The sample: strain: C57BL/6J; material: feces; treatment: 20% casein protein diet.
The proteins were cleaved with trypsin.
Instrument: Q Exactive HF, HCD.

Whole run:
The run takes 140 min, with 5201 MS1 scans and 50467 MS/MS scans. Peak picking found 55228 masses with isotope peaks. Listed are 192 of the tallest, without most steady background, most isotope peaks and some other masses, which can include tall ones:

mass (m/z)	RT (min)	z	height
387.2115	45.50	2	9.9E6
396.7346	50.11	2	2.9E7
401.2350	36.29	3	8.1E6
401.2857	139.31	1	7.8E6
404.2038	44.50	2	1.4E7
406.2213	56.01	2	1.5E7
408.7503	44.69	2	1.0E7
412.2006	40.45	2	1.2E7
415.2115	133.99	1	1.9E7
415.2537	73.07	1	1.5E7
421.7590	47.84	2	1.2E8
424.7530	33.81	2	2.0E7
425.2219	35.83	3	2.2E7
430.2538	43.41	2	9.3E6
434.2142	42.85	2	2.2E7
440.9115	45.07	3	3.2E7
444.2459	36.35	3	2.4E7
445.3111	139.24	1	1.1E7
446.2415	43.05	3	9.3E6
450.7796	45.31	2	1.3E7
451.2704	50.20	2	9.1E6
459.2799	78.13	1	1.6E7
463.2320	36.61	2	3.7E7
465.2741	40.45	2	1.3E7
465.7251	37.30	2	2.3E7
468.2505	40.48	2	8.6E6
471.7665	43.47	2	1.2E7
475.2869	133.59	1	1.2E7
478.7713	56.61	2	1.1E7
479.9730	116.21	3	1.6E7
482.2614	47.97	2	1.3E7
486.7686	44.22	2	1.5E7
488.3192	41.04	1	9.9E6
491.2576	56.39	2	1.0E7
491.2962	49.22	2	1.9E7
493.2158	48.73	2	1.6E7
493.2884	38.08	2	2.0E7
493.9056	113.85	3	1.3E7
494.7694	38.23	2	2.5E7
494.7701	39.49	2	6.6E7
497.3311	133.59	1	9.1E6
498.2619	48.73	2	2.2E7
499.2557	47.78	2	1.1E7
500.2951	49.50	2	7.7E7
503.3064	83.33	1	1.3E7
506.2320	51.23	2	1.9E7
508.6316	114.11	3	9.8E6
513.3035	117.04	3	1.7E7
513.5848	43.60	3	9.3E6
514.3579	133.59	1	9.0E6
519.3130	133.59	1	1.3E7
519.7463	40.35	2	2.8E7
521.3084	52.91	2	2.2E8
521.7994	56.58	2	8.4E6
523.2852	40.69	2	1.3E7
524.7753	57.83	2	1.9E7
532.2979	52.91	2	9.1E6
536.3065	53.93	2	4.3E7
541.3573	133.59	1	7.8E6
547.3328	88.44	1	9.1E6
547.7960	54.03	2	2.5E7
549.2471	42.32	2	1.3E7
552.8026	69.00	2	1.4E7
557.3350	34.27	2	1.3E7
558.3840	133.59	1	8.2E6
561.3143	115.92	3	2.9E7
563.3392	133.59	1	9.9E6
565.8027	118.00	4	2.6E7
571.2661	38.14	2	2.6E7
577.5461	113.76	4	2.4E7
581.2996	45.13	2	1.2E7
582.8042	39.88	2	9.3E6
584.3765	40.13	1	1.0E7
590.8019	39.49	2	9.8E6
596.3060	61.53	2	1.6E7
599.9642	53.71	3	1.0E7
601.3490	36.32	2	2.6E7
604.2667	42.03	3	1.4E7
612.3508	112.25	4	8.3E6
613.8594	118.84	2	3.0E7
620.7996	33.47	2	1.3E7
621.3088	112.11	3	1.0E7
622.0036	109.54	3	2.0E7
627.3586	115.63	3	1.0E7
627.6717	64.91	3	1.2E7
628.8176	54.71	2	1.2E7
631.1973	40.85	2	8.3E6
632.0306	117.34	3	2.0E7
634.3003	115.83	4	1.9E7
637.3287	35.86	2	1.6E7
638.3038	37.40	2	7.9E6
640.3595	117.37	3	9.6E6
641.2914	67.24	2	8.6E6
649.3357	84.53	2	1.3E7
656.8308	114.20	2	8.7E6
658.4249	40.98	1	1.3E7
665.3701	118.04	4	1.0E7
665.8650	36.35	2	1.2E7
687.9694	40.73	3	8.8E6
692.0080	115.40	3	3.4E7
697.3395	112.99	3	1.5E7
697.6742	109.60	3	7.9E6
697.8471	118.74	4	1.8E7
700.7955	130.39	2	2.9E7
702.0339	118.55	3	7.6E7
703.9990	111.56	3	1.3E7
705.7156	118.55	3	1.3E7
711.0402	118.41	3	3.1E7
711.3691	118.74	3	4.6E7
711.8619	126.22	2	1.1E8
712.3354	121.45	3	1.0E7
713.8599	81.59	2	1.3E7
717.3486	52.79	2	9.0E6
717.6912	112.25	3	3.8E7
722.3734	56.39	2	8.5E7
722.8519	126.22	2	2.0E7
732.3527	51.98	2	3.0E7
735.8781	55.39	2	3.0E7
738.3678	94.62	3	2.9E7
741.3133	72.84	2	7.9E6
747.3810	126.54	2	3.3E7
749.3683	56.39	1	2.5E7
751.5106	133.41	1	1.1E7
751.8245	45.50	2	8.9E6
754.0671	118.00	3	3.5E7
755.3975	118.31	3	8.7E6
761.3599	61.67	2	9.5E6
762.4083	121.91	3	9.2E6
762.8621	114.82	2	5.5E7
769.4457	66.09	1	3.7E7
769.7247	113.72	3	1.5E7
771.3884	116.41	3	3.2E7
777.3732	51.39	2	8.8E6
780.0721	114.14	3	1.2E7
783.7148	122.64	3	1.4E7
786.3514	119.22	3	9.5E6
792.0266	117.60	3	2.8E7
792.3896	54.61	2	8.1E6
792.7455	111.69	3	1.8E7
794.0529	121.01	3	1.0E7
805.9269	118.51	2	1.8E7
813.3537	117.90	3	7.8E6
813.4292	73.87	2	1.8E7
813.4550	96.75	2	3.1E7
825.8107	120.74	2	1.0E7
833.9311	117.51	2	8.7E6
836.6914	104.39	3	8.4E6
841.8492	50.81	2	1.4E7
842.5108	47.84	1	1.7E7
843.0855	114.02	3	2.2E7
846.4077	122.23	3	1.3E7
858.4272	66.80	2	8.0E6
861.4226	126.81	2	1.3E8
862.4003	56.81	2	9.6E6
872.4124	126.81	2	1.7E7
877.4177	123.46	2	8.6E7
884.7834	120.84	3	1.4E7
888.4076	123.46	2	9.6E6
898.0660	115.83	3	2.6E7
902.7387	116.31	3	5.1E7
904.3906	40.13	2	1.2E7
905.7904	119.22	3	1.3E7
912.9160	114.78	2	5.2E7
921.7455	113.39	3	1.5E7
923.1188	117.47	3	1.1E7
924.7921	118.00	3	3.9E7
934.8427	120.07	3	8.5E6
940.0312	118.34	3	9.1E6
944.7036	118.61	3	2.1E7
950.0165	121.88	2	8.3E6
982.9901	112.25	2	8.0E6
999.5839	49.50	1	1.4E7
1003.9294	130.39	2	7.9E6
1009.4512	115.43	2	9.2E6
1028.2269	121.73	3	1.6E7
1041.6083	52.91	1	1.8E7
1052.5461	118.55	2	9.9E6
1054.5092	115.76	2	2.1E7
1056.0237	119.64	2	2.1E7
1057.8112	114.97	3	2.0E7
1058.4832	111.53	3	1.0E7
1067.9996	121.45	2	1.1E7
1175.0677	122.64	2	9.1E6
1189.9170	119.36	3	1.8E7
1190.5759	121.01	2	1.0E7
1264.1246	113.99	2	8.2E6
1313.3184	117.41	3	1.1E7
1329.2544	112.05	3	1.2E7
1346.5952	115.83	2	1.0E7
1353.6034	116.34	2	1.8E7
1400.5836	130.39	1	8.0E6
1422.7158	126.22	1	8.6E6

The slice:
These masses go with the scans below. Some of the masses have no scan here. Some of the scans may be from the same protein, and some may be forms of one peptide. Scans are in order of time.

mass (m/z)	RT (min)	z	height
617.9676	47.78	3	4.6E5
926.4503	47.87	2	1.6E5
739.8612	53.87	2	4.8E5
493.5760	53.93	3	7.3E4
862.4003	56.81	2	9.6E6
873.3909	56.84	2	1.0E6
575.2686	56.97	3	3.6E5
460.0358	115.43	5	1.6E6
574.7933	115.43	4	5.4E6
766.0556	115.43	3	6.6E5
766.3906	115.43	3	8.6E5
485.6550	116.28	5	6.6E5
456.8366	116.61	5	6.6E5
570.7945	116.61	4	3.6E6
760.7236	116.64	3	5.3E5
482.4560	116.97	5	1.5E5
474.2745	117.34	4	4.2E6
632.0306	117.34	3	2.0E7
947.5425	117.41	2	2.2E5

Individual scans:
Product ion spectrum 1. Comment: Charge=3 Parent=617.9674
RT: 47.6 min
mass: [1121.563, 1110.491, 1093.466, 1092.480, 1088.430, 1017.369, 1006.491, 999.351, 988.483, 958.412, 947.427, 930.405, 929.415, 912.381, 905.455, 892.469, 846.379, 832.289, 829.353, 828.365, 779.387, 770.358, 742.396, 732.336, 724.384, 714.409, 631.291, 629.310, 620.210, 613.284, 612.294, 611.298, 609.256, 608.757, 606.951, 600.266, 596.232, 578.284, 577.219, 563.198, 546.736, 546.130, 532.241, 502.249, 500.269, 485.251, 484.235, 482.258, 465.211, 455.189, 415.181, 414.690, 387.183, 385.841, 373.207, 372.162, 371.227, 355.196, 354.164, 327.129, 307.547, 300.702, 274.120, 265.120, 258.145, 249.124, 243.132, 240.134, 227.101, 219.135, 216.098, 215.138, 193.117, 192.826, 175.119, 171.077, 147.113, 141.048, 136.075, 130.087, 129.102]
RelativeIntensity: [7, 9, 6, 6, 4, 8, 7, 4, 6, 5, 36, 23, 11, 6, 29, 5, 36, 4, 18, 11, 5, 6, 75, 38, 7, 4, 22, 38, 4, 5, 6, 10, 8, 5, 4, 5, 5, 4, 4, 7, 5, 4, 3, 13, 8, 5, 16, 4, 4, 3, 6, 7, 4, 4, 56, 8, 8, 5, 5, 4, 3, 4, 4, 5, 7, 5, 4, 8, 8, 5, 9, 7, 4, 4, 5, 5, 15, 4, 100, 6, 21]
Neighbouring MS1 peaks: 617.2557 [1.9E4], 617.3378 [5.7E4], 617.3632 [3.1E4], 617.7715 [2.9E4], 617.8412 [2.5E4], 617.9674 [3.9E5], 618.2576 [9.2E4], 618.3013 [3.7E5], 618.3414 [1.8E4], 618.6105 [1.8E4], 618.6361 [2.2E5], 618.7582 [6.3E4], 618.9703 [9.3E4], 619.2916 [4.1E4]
Likeliest peptide: KEIEELYTNTEEPEK, 99%
From: Sucrase-isomaltase, intestinal (Mgam, A0A571BF69, Mus musculus)
Explained peaks:
147.113	y1
373.207	y3
502.249	y4
631.291	y5
732.336	y6
846.379	y7
947.427	y8
1110.491	y9
612.294	y10(2+)
258.145	b2
371.227	b3
500.269	b4
629.310	b5
742.396	b6
905.455	b7
611.298	b10(2+)
129.102	y1-H2O
130.087	y1-NH3
355.196	y3-H2O
484.235	y4-H2O
613.284	y5-H2O
828.365	y7-H2O
829.353	y7-NH3
414.690	y7-H2O(2+)
415.181	y7-NH3(2+)
929.415	y8-H2O
930.405	y8-NH3
465.211	y8-H2O(2+)
1092.480	y9-H2O
1093.466	y9-NH3
240.134	b2-H2O
482.258	b4-H2O
724.384	b6-H2O
215.138	int EI-CO
216.098	int TN
227.101	int EP
243.132	int EI
265.120	int YT
136.075	imm. Y

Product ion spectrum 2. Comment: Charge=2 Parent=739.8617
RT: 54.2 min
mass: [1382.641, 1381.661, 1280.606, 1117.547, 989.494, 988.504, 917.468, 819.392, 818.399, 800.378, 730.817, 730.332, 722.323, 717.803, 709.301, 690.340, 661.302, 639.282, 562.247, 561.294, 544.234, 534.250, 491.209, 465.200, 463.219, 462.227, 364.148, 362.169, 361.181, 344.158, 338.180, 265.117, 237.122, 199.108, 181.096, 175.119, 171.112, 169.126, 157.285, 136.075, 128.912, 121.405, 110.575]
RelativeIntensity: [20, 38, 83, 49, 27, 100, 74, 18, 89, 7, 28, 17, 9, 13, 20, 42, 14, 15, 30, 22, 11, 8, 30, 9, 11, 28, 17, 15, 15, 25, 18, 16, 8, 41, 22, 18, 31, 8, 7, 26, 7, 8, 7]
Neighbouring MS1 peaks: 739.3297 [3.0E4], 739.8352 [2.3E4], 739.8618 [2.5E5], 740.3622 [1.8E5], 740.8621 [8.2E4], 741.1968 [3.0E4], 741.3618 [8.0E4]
Likeliest peptide: PTYEAVQEVTGER, 99%
From: Sucrase-isomaltase, intestinal (Mgam, A0A571BF69, Mus musculus)
Explained peaks:
175.119	y1
361.181	y3
462.227	y4
561.294	y5
690.340	y6
818.399	y7
917.468	y8
988.504	y9
1117.547	y10
1280.606	y11
1381.661	y12
199.108	b2
362.169	b3
491.209	b4
562.247	b5
800.378	y7-H2O
181.096	b2-H2O
344.158	b3-H2O
544.234	b5-H2O
171.112	a2
463.219	a4
237.122	int TY-CO
265.117	int TY
364.148	int YEA
465.200	int TYEA
136.075	imm. Y

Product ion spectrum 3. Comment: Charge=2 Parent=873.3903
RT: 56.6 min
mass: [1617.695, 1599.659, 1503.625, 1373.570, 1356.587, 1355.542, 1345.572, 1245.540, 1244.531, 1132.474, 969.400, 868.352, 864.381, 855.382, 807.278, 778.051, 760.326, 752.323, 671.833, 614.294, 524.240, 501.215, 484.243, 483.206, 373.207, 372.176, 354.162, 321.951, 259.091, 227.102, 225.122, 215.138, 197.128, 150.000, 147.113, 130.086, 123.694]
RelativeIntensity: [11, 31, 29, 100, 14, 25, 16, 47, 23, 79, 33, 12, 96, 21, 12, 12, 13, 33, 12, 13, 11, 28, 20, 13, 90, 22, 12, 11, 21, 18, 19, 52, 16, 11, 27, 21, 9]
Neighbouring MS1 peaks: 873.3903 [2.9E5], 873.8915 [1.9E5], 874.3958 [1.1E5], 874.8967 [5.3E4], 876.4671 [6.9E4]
Likeliest peptide: EIEELYTNTEEPEK + a sodium ion in place of a proton (+21.982 Da) (site open), 90%
From: Sucrase-isomaltase, intestinal (Mgam, A0A571BF69, Mus musculus)
Explained peaks:
147.113	y1
373.207	y3
524.240	y4
868.352	y7
969.400	y8
1132.474	y9
1245.540	y10
1503.625	y12
752.323	y12(2+)
372.176	b3
501.215	b4
614.294	b5
1373.570	b11
1599.659	b13
130.086	y1-NH3
1356.587	y11-H2O
225.122	b2-H2O
354.162	b3-H2O
483.206	b4-H2O
1355.542	b11-H2O
215.138	a2
1345.572	a11
864.381	prec-H2O(2+)
227.102	int PE
259.091	int EE

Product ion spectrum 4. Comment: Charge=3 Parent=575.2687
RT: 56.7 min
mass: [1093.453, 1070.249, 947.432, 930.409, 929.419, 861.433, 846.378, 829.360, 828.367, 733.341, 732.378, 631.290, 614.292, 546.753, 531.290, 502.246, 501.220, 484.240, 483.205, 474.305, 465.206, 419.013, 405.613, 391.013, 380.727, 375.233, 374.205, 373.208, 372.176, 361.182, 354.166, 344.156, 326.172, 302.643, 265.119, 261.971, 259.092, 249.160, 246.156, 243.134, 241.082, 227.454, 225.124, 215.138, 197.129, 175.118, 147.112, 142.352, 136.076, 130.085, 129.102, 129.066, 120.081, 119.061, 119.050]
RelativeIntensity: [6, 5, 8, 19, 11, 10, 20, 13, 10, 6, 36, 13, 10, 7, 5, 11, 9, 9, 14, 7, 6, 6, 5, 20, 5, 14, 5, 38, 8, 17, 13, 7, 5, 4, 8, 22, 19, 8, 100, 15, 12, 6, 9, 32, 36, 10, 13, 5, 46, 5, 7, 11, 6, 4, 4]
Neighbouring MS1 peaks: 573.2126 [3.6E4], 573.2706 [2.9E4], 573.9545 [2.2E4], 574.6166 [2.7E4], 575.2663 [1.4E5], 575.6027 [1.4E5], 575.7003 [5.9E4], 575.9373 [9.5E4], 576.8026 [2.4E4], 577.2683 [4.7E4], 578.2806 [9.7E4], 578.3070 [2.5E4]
Relative to scan 3, this peptide measures about 21.98 Da lighter. Shared peaks include that scan's b3, b4, b5, y1 and y3. Shifted by that mass: scan 3's y4 to 502.246, y7 to 846.378, y8 to 947.432.
Likeliest peptide: EIEELYTNTEEPEK, 99%
From: Sucrase-isomaltase, intestinal (Mgam, A0A571BF69, Mus musculus)
Explained peaks:
147.112	y1
373.208	y3
502.246	y4
631.290	y5
846.378	y7
947.432	y8
243.134	b2
372.176	b3
501.220	b4
614.292	b5
129.102	y1-H2O
130.085	y1-NH3
484.240	y4-H2O
828.367	y7-H2O
829.360	y7-NH3
929.419	y8-H2O
930.409	y8-NH3
465.206	y8-H2O(2+)
1093.453	y9-NH3
546.753	y9-H2O(2+)
225.124	b2-H2O
354.166	b3-H2O
483.205	b4-H2O
215.138	a2
241.082	int EE-H2O
259.092	int EE
265.119	int YT
136.076	imm. Y

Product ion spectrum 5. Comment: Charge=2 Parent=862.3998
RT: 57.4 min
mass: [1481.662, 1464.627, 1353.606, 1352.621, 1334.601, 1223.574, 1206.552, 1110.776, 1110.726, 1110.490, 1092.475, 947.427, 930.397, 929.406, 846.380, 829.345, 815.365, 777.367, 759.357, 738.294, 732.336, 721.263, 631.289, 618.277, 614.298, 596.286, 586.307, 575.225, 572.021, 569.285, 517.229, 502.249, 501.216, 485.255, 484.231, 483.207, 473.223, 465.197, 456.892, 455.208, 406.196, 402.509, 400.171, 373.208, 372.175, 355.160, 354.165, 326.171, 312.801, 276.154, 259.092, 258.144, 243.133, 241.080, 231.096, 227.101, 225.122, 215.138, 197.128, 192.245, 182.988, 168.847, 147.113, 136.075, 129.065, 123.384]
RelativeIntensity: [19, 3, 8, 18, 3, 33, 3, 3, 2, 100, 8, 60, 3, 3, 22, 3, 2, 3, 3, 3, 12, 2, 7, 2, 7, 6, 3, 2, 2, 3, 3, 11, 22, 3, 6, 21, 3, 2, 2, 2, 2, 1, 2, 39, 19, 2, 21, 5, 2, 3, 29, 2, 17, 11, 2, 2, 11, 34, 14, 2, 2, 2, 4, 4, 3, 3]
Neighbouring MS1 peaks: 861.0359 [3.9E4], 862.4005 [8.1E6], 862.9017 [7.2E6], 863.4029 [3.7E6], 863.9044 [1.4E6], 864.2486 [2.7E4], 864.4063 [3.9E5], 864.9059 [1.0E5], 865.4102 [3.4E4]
Same neutral mass as scan 4, in a different charge state. Shared peaks include that scan's b4, b5, y1, y3, y4, y5, y7 and y8.
Likeliest peptide: EIEELYTNTEEPEK, 99%
From: Sucrase-isomaltase, intestinal (Mgam, A0A571BF69, Mus musculus)
Explained peaks:
147.113	y1
276.154	y2
373.208	y3
502.249	y4
631.289	y5
732.336	y6
846.380	y7
947.427	y8
1110.490	y9
1223.574	y10
1352.621	y11
1481.662	y12
243.133	b2
372.175	b3
501.216	b4
614.298	b5
777.367	b6
258.144	y2-H2O
484.231	y4-H2O
829.345	y7-NH3
929.406	y8-H2O
930.397	y8-NH3
1092.475	y9-H2O
1206.552	y10-NH3
1334.601	y11-H2O
1464.627	y12-NH3
225.122	b2-H2O
354.165	b3-H2O
483.207	b4-H2O
596.286	b5-H2O
759.357	b6-H2O
215.138	a2
473.223	a4
586.307	a5
227.101	int EP
231.096	int TE
241.080	int EE-H2O
259.092	int EE
406.196	int ELY
136.075	imm. Y

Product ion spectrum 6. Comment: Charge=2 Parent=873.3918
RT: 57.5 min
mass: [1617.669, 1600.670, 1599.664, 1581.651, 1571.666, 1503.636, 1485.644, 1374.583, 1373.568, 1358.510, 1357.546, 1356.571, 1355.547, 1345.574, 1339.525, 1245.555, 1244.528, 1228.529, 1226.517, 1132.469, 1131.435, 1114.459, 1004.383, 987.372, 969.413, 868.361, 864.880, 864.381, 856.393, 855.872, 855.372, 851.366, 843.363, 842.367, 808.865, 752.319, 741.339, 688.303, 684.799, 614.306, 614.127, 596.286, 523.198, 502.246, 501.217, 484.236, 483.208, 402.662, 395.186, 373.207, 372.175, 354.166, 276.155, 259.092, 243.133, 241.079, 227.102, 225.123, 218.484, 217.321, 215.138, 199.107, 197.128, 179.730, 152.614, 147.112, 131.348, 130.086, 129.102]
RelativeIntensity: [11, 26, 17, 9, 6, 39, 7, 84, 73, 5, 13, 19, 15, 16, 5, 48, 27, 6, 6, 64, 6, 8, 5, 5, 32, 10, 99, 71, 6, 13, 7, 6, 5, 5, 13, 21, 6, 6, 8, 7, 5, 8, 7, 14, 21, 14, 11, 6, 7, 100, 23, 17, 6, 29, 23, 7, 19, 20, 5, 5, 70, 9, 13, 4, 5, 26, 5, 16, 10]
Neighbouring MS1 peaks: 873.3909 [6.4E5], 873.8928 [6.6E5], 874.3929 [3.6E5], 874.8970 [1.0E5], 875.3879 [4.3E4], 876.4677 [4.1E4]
The same precursor as scan 3. A modification may sit on another residue here, which would move the fragments between the two sites. Recurring here: scan 3's y1, y3, y7, y8, y9, y10, y12 and y12(2+).
Likeliest peptide: EIEELYTNTEEPEK + a sodium ion in place of a proton (+21.982 Da) (site open), 90%
From: Sucrase-isomaltase, intestinal (Mgam, A0A571BF69, Mus musculus)
Explained peaks:
147.112	y1
276.155	y2
373.207	y3
502.246	y4
868.361	y7
969.413	y8
1132.469	y9
1245.555	y10
1374.583	y11
1503.636	y12
752.319	y12(2+)
808.865	y13(2+)
243.133	b2
372.175	b3
501.217	b4
614.306	b5
1244.528	b10
1373.568	b11
1599.664	b13
129.102	y1-H2O
130.086	y1-NH3
484.236	y4-H2O
1114.459	y9-H2O
1228.529	y10-NH3
1485.644	y12-H2O
225.123	b2-H2O
354.166	b3-H2O
483.208	b4-H2O
596.286	b5-H2O
1226.517	b10-H2O
1355.547	b11-H2O
1581.651	b13-H2O
215.138	a2
1345.574	a11
1571.666	a13
864.381	prec-H2O(2+)
864.880	prec-NH3(2+)
199.107	int EP-CO
227.102	int EP
241.079	int EE-H2O
259.092	int EE
1600.670	b13 iso1

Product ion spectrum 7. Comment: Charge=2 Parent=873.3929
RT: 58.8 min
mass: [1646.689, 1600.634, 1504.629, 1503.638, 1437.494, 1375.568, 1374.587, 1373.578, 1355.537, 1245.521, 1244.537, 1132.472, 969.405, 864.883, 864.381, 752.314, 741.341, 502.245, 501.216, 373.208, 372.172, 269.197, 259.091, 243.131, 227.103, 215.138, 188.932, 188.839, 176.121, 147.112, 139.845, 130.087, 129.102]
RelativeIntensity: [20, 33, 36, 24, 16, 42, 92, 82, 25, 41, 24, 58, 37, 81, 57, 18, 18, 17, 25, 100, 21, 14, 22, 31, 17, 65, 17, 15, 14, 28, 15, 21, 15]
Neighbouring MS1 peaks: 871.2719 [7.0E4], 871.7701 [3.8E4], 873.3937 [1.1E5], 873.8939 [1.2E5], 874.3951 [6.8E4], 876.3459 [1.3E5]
Same precursor as scan 6. Recurring here: that scan's y1, y3, y4, y8, y9, y11, y12 and y12(2+).
Likeliest peptide: EIEELYTNTEEPEK plus a sodium ion in place of a proton (+21.982 Da), site not determined, 90%
From: Sucrase-isomaltase, intestinal (Mgam, A0A571BF69, Mus musculus)
Explained peaks:
147.112	y1
373.208	y3
502.245	y4
969.405	y8
1132.472	y9
1374.587	y11
1503.638	y12
752.314	y12(2+)
243.131	b2
372.172	b3
501.216	b4
1244.537	b10
1373.578	b11
129.102	y1-H2O
130.087	y1-NH3
1355.537	b11-H2O
215.138	a2
864.381	prec-H2O(2+)
864.883	prec-NH3(2+)
227.103	int EP
259.091	int EE
1504.629	y12 iso1

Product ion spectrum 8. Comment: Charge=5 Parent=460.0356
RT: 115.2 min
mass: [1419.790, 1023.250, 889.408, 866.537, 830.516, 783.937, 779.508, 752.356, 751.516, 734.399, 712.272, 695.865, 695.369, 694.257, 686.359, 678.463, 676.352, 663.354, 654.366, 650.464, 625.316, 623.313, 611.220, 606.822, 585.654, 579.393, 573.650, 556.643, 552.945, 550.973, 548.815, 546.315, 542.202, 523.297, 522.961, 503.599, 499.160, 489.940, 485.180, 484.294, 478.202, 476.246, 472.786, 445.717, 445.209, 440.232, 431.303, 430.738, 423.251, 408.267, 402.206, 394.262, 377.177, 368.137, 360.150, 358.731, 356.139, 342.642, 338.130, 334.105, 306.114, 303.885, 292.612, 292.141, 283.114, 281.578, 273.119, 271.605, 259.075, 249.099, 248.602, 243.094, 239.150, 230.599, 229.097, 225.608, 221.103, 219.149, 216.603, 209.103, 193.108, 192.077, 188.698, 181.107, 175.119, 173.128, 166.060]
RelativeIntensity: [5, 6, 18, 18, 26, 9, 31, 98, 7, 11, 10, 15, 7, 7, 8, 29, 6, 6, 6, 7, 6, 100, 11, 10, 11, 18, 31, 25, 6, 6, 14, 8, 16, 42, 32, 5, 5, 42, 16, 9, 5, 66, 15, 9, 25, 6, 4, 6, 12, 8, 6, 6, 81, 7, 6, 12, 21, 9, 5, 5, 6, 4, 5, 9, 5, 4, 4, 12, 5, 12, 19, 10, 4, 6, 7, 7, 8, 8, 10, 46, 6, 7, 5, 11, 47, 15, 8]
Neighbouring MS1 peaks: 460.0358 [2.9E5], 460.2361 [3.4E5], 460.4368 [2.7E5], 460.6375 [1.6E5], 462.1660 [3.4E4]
Likeliest peptide: AHM(ox)EGSTVVRPLLHEFVSDR, 99%
From: Sucrase-isomaltase, intestinal (Mgam, A0A571BF69, Mus musculus)
Explained peaks:
175.119	y1
377.177	y3
476.246	y4
623.313	y5
752.356	y6
889.408	y7
445.209	y7(2+)
606.822	y10(2+)
734.399	y12(2+)
489.940	y12(3+)
783.937	y13(2+)
522.961	y13(3+)
556.643	y14(3+)
585.654	y15(3+)
209.103	b2
356.139	b3
485.180	b4
243.094	b4(2+)
542.202	b5
271.605	b5(2+)
273.119	y2-NH3
360.150	y3-NH3
676.352	y11-NH3(2+)
292.141	b3-CH4SO
338.130	b3-H2O
478.202	b5-CH4SO
611.220	b6-H2O
306.114	b6-H2O(2+)
712.272	b7-H2O
695.369	b13-H2O(2+)
695.865	b13-NH3(2+)
181.107	a2
334.105	int M(ox)EG
523.297	y13(3+) iso1

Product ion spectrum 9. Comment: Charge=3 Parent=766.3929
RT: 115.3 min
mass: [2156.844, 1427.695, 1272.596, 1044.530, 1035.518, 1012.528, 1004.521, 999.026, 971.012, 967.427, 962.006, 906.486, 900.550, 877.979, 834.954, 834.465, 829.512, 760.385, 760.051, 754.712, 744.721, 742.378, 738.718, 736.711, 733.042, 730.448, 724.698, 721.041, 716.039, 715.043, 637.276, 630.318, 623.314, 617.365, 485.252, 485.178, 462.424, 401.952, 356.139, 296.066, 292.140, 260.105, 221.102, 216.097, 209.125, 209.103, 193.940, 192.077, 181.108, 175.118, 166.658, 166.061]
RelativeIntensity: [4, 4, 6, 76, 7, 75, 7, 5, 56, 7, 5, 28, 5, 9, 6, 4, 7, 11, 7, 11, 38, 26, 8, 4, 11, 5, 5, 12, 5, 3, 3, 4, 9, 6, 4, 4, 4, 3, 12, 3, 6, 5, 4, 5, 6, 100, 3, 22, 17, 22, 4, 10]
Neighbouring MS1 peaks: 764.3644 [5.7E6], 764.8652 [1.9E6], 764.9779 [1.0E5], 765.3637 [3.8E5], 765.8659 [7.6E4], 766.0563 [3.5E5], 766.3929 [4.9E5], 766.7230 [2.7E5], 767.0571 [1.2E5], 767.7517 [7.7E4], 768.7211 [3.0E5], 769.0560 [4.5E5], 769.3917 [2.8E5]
Likeliest peptide: AHM(ox)EGSTVVRPLLHEFVSDR isolated at M+1, 90%
From: Sucrase-isomaltase, intestinal (Mgam, A0A571BF69, Mus musculus)
Explained peaks:
175.118	y1
623.314	y5
834.465	y14(2+)
877.979	y15(2+)
906.486	y16(2+)
971.012	y17(2+)
1044.530	y18(2+)
742.378	y19(3+)
209.103	b2
356.139	b3
485.178	b4
962.006	y17-H2O(2+)
1012.528	y18-CH4SO(2+)
1035.518	y18-H2O(2+)
292.140	b3-CH4SO
181.108	a2
744.721	prec-CH4SO(3+)
760.051	prec-H2O(3+)
760.385	prec-NH3(3+)

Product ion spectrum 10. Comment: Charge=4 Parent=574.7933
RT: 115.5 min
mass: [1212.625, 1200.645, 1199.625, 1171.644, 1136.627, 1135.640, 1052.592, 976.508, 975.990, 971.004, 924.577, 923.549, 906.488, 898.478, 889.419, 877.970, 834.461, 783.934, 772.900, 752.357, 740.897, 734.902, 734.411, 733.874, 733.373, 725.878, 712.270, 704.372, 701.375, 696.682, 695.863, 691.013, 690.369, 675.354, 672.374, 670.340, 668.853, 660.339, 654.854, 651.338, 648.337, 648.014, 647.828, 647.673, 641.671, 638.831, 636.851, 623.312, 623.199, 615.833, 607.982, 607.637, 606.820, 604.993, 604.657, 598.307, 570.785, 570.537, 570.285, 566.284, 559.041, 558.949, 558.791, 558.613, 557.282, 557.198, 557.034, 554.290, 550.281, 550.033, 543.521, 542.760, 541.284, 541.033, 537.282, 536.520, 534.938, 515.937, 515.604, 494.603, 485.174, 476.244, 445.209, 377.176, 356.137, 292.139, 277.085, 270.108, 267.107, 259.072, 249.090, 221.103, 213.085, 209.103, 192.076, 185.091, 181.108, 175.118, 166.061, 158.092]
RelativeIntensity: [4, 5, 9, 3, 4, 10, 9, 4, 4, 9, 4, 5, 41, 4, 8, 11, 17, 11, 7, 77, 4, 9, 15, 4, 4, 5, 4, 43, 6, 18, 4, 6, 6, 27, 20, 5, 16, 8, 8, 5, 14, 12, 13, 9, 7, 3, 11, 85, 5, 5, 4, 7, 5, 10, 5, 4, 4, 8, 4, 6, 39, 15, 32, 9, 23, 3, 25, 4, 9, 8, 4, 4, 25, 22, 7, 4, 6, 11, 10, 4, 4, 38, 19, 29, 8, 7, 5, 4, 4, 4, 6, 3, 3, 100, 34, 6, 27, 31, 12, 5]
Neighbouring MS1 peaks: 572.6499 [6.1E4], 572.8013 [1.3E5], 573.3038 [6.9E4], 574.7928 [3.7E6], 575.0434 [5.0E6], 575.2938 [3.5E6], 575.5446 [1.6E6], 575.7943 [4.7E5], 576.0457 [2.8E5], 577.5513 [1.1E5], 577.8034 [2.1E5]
The same neutral mass as scan 8, at another charge and at about the same time. Shared peaks include scan 8's y4, y5, y6, y7, y7(2+), y10(2+), y12(2+) and y13(2+).
Likeliest peptide: AHM(ox)EGSTVVRPLLHEFVSDR, 99%
From: Sucrase-isomaltase, intestinal (Mgam, A0A571BF69, Mus musculus)
Explained peaks:
175.118	y1
377.176	y3
476.244	y4
623.312	y5
752.357	y6
889.419	y7
445.209	y7(2+)
1212.625	y10
606.820	y10(2+)
734.411	y12(2+)
783.934	y13(2+)
834.461	y14(2+)
877.970	y15(2+)
906.488	y16(2+)
604.657	y16(3+)
971.004	y17(2+)
647.673	y17(3+)
696.682	y18(3+)
557.034	y19(4+)
209.103	b2
356.137	b3
485.174	b4
542.760	b10(2+)
647.828	b12(2+)
704.372	b13(2+)
772.900	b14(2+)
515.604	b14(3+)
558.613	b15(3+)
607.637	b16(3+)
158.092	y1-NH3
598.307	y10-NH3(2+)
725.878	y12-NH3(2+)
292.139	b3-CH4SO
712.270	b7-H2O
638.831	b12-H2O(2+)
695.863	b13-NH3(2+)
181.108	a2
558.791	prec-CH4SO(4+)
570.285	prec-H2O(4+)
570.537	prec-NH3(4+)
249.090	int M(ox)E-CO
259.072	int M(ox)E-H2O
267.107	int HE
277.085	int M(ox)E
515.937	b14(3+) iso1
557.282	y19(4+) iso1
558.949	b15(3+) iso1
559.041	prec-CH4SO(4+) iso1
570.785	prec-NH3(4+) iso1
604.993	y16(3+) iso1
648.014	y17(3+) iso1

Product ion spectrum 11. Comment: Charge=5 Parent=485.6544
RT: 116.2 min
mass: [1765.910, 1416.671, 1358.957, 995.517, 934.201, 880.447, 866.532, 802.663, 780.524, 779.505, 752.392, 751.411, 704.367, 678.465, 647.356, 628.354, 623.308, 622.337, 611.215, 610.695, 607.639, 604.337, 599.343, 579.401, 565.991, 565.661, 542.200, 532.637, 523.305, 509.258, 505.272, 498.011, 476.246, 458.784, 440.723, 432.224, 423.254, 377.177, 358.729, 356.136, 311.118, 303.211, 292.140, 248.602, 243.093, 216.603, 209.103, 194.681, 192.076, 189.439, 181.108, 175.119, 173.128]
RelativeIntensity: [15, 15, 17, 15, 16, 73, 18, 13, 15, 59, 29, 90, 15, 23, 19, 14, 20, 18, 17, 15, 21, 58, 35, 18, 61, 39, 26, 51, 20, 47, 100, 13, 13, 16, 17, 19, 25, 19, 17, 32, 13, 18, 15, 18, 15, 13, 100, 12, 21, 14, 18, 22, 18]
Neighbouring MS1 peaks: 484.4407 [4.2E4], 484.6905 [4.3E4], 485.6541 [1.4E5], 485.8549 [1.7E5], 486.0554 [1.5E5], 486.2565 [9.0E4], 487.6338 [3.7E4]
Against scan 10, the neutral mass is about 128.09 Da heavier. Recurring here: that scan's b2, b3, b13(2+) and b16(3+). Shifted by that mass: that scan's y1 to 303.211 (y2 here), y3 to 505.272 (y4 here), y4 to 604.337 (y5 here), y5 to 751.411 (y6 here), y6 to 880.447 (y7 here).
Likeliest peptide: AHM(ox)EGSTVVRPLLHEFVSDRK, 99%
From: Sucrase-isomaltase, intestinal (Mgam, A0A571BF69, Mus musculus)
Explained peaks:
303.211	y2
505.272	y4
604.337	y5
751.411	y6
880.447	y7
440.723	y7(2+)
509.258	y8(2+)
622.337	y10(2+)
532.637	y13(3+)
565.661	y14(3+)
599.343	y15(3+)
628.354	y16(3+)
647.356	y17(3+)
209.103	b2
356.136	b3
243.093	b4(2+)
542.200	b5
432.224	b12(3+)
704.367	b13(2+)
607.639	b16(3+)
292.140	b3-CH4SO
611.215	b6-H2O
181.108	a2
565.991	y14(3+) iso1

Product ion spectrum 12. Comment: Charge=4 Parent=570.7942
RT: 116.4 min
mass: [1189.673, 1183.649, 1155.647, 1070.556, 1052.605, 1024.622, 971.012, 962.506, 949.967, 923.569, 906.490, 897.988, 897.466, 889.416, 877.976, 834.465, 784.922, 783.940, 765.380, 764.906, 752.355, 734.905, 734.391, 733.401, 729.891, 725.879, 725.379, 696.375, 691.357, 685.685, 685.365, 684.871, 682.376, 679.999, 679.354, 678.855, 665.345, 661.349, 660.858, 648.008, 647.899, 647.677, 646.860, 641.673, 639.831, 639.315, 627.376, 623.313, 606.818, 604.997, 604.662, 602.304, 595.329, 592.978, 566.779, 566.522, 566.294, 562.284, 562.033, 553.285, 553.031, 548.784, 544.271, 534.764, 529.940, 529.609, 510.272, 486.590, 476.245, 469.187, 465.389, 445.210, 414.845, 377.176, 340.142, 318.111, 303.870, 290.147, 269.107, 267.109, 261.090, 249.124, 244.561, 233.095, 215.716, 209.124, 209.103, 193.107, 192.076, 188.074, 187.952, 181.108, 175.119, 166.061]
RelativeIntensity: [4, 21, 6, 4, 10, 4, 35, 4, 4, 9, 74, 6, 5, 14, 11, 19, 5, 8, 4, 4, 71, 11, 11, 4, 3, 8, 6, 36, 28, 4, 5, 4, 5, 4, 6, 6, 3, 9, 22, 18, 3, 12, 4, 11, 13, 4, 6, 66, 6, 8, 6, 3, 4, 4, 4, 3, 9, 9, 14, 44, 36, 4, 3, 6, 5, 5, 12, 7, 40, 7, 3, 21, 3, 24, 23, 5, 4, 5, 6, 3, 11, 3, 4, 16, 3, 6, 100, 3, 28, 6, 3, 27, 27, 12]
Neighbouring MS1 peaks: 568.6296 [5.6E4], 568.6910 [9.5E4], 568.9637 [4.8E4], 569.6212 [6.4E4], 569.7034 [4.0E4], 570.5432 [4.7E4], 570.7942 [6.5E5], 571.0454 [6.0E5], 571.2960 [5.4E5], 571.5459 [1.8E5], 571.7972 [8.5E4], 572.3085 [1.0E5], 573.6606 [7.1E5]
Relative to scan 8, the neutral mass is about 15.99 Da lighter. Shared peaks include scan 8's y3, y4, y5, y6, y7, y7(2+), y10(2+) and y13(2+). Moved by the same mass: scan 8's b3 to 340.142, b4 to 469.187.
Likeliest peptide: AHMEGSTVVRPLLHEFVSDR, 99%
From: Sucrase-isomaltase, intestinal (Mgam, A0A571BF69, Mus musculus)
Explained peaks:
175.119	y1
290.147	y2
377.176	y3
476.245	y4
623.313	y5
752.355	y6
889.416	y7
445.210	y7(2+)
606.818	y10(2+)
684.871	y11(2+)
783.940	y13(2+)
834.465	y14(2+)
877.976	y15(2+)
906.490	y16(2+)
604.662	y16(3+)
971.012	y17(2+)
647.677	y17(3+)
691.357	y18(3+)
553.031	y19(4+)
209.103	b2
340.142	b3
469.187	b4
534.764	b10(2+)
639.831	b12(2+)
696.375	b13(2+)
764.906	b14(2+)
510.272	b14(3+)
553.285	b15(3+)
602.304	b16(3+)
962.506	y17-NH3(2+)
181.108	a2
566.294	prec-H2O(4+)
233.095	int ME-CO
261.090	int ME
267.109	int HE
269.107	int HM
318.111	int MEG
604.997	y16(3+) iso1
648.008	y17(3+) iso1

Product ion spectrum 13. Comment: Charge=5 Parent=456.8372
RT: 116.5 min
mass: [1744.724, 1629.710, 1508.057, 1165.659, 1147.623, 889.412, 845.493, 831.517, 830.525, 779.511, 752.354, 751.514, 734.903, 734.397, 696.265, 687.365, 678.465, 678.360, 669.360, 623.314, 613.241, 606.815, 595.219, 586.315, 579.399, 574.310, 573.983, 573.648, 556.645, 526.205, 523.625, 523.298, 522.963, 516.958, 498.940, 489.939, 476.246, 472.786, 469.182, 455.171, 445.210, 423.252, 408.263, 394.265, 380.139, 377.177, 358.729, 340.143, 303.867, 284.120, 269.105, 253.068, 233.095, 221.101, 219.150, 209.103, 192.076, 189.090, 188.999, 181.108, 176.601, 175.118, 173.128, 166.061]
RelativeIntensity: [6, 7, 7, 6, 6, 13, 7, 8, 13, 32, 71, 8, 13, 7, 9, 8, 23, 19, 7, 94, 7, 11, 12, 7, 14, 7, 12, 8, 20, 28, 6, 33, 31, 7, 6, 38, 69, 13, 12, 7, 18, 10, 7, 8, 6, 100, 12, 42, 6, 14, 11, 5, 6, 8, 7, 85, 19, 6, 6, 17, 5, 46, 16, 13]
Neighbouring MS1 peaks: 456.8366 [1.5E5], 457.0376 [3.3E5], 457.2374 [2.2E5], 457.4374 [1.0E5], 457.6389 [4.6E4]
Same neutral mass as scan 12, at another charge and at about the same time. The peaks in common include that scan's y1, y3, y4, y5, y6, y7, y7(2+) and y10(2+).
Likeliest peptide: AHMEGSTVVRPLLHEFVSDR, 99%
From: Sucrase-isomaltase, intestinal (Mgam, A0A571BF69, Mus musculus)
Explained peaks:
175.118	y1
377.177	y3
189.090	y3(2+)
476.246	y4
623.314	y5
752.354	y6
889.412	y7
445.210	y7(2+)
606.815	y10(2+)
734.397	y12(2+)
489.939	y12(3+)
522.963	y13(3+)
556.645	y14(3+)
209.103	b2
340.143	b3
469.182	b4
526.205	b5
613.241	b6
687.365	b13-H2O(2+)
181.108	a2
269.105	int HM
455.171	int HMEG
523.298	y13(3+) iso1

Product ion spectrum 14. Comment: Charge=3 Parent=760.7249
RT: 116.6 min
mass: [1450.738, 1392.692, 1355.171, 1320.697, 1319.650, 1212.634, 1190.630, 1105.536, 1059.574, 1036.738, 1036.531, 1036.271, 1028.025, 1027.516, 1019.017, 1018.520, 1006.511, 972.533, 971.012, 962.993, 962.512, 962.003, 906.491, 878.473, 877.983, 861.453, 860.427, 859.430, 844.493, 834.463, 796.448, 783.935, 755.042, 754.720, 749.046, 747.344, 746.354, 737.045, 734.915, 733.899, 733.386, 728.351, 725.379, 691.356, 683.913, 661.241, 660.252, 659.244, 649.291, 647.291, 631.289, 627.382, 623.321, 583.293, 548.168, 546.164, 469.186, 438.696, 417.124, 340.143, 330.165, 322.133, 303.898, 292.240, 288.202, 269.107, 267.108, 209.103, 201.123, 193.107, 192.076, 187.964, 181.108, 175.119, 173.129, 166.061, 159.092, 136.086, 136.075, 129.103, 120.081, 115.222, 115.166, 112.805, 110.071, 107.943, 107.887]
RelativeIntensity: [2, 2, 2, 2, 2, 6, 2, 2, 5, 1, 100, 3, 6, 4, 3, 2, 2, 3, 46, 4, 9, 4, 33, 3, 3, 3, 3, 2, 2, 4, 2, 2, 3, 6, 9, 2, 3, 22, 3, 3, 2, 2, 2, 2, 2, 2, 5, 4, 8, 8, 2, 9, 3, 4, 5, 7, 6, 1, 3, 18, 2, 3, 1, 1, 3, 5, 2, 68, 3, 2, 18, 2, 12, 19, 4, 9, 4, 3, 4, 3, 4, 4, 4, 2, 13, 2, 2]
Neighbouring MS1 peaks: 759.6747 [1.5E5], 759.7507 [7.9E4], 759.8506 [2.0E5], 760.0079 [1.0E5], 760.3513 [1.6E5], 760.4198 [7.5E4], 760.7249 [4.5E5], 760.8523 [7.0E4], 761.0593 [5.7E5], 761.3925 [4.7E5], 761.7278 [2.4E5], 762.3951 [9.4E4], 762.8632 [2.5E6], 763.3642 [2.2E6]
The same neutral mass as scan 13, at another charge and at about the same time. Recurring here: scan 13's b2, b3, b4 and y1.
Likeliest peptide: AHMEGSTVVRPLLHEFVSDR, 99%
From: Sucrase-isomaltase, intestinal (Mgam, A0A571BF69, Mus musculus)
Explained peaks:
175.119	y1
1212.634	y10
783.935	y13(2+)
834.463	y14(2+)
877.983	y15(2+)
906.491	y16(2+)
971.012	y17(2+)
1036.531	y18(2+)
691.356	y18(3+)
737.045	y19(3+)
209.103	b2
340.143	b3
469.186	b4
583.293	b11(2+)
962.003	y17-H2O(2+)
1028.025	y18-NH3(2+)
322.133	b3-H2O
181.108	a2
754.720	prec-H2O(3+)
755.042	prec-NH3(3+)
173.129	int TV-CO
201.123	int TV
267.108	int HE
269.107	int HM
110.071	imm. H
120.081	imm. F
962.512	y17-H2O(2+) iso1

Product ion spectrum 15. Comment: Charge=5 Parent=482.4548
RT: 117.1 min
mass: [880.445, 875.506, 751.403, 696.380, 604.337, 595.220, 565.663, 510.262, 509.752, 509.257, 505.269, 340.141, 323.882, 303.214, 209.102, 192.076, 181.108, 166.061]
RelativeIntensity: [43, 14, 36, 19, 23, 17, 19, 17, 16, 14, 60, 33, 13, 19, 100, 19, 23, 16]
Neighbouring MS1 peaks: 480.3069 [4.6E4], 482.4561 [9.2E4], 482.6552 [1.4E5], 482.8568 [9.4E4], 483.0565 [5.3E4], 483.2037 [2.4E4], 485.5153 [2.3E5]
Compared with scan 11, this peptide measures about 16.00 Da lighter. Shared peaks include that scan's b2, y2, y4, y5, y6, y7, y8(2+) and y14(3+). Moved by the same mass, divided by the ion's charge: scan 11's b3 to 340.141, b13(2+) to 696.380.
Likeliest peptide: AHMEGSTVVRPLLHEFVSDRK, 90%
From: Sucrase-isomaltase, intestinal (Mgam, A0A571BF69, Mus musculus)
Explained peaks:
303.214	y2
505.269	y4
604.337	y5
751.403	y6
880.445	y7
509.257	y8(2+)
565.663	y14(3+)
209.102	b2
340.141	b3
696.380	b13(2+)
510.262	b14(3+)
595.220	b6-H2O
181.108	a2

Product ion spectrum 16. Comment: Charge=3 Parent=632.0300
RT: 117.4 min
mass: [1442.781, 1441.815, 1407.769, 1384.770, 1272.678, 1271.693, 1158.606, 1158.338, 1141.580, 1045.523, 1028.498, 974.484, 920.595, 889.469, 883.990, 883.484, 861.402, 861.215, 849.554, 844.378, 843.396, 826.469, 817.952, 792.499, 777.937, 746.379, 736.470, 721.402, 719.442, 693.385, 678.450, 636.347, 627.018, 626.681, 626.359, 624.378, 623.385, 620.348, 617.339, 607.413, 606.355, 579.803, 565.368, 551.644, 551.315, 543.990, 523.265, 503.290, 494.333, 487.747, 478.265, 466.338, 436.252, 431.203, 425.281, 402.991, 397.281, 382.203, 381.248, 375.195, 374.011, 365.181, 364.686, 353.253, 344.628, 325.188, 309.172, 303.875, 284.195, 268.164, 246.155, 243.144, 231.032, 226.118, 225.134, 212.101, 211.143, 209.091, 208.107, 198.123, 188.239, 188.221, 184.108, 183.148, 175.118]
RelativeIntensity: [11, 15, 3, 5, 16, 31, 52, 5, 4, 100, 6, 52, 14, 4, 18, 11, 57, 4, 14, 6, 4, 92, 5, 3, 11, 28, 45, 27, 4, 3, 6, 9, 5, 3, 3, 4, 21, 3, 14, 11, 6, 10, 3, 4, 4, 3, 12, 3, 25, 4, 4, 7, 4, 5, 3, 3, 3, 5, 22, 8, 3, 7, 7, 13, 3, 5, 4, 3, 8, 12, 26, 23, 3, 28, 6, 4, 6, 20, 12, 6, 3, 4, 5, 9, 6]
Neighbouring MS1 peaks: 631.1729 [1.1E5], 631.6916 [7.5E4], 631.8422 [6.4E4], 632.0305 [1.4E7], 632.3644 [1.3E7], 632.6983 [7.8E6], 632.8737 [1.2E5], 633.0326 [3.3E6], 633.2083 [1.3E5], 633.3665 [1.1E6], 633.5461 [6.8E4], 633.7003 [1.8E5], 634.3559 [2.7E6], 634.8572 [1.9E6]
Likeliest peptide: KNPLGLLIALDENKEAR, 99%
From: Sucrase-isomaltase, intestinal (Mgam, A0A571BF69, Mus musculus)
Explained peaks:
175.118	y1
246.155	y2
375.195	y3
503.290	y4
617.339	y5
309.172	y5(2+)
746.379	y6
861.402	y7
431.203	y7(2+)
974.484	y8
487.747	y8(2+)
1045.523	y9
523.265	y9(2+)
1158.606	y10
579.803	y10(2+)
1271.693	y11
636.347	y11(2+)
1384.770	y12
721.402	y13(2+)
777.937	y14(2+)
826.469	y15(2+)
551.315	y15(3+)
883.484	y16(2+)
243.144	b2
623.385	b6
736.470	b7
849.554	b8
425.281	b8(2+)
920.595	b9
364.686	y6-H2O(2+)
365.181	y6-NH3(2+)
843.396	y7-H2O
844.378	y7-NH3
1028.498	y9-NH3
1141.580	y10-NH3
817.952	y15-NH3(2+)
225.134	b2-H2O
226.118	b2-NH3
436.252	b4-NH3
606.355	b6-NH3
719.442	b7-NH3
626.359	prec-NH3(3+)
183.148	int PL-CO
184.108	int NP-CO
211.143	int PL
212.101	int NP
268.164	int PLG
284.195	int LGL
325.188	int NPL
381.248	int PLGL
397.281	int LGLL
494.333	int PLGLL
607.413	int PLGLLI
883.990	y16(2+) iso1

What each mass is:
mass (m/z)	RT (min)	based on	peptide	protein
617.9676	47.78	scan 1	KEIEELYTNTEEPEK	Mgam
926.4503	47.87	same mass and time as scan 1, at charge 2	KEIEELYTNTEEPEK	Mgam
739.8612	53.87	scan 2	PTYEAVQEVTGER	Mgam
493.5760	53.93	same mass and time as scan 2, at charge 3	PTYEAVQEVTGER	Mgam
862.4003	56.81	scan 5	EIEELYTNTEEPEK	Mgam
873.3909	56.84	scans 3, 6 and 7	EIEELYTNTEEPEK with a sodium ion in place of a proton (+21.982 Da) (unlocalised)	Mgam
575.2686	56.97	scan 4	EIEELYTNTEEPEK	Mgam
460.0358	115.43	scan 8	AHM(ox)EGSTVVRPLLHEFVSDR	Mgam
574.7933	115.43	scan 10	AHM(ox)EGSTVVRPLLHEFVSDR	Mgam
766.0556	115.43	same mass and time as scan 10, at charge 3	AHM(ox)EGSTVVRPLLHEFVSDR	Mgam
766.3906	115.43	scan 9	AHM(ox)EGSTVVRPLLHEFVSDR isolated at M+1	Mgam
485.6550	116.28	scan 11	AHM(ox)EGSTVVRPLLHEFVSDRK	Mgam
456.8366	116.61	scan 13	AHMEGSTVVRPLLHEFVSDR	Mgam
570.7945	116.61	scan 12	AHMEGSTVVRPLLHEFVSDR	Mgam
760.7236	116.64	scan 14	AHMEGSTVVRPLLHEFVSDR	Mgam
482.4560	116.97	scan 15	AHMEGSTVVRPLLHEFVSDRK	Mgam
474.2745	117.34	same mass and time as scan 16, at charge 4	KNPLGLLIALDENKEAR	Mgam
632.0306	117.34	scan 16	KNPLGLLIALDENKEAR	Mgam
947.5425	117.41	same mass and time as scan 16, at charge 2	KNPLGLLIALDENKEAR	Mgam

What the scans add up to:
- Scans 1, 2, 3, 4, 5, 6, 7, 8, 9, 10, 11, 12, 13, 14, 15 and 16: 6 peptides of Sucrase-isomaltase, intestinal (Mgam, A0A571BF69, Mus musculus). These scans cover residues 2265-2279, 2361-2373, 2495-2515 and 2600-2616 of its 3616 residues.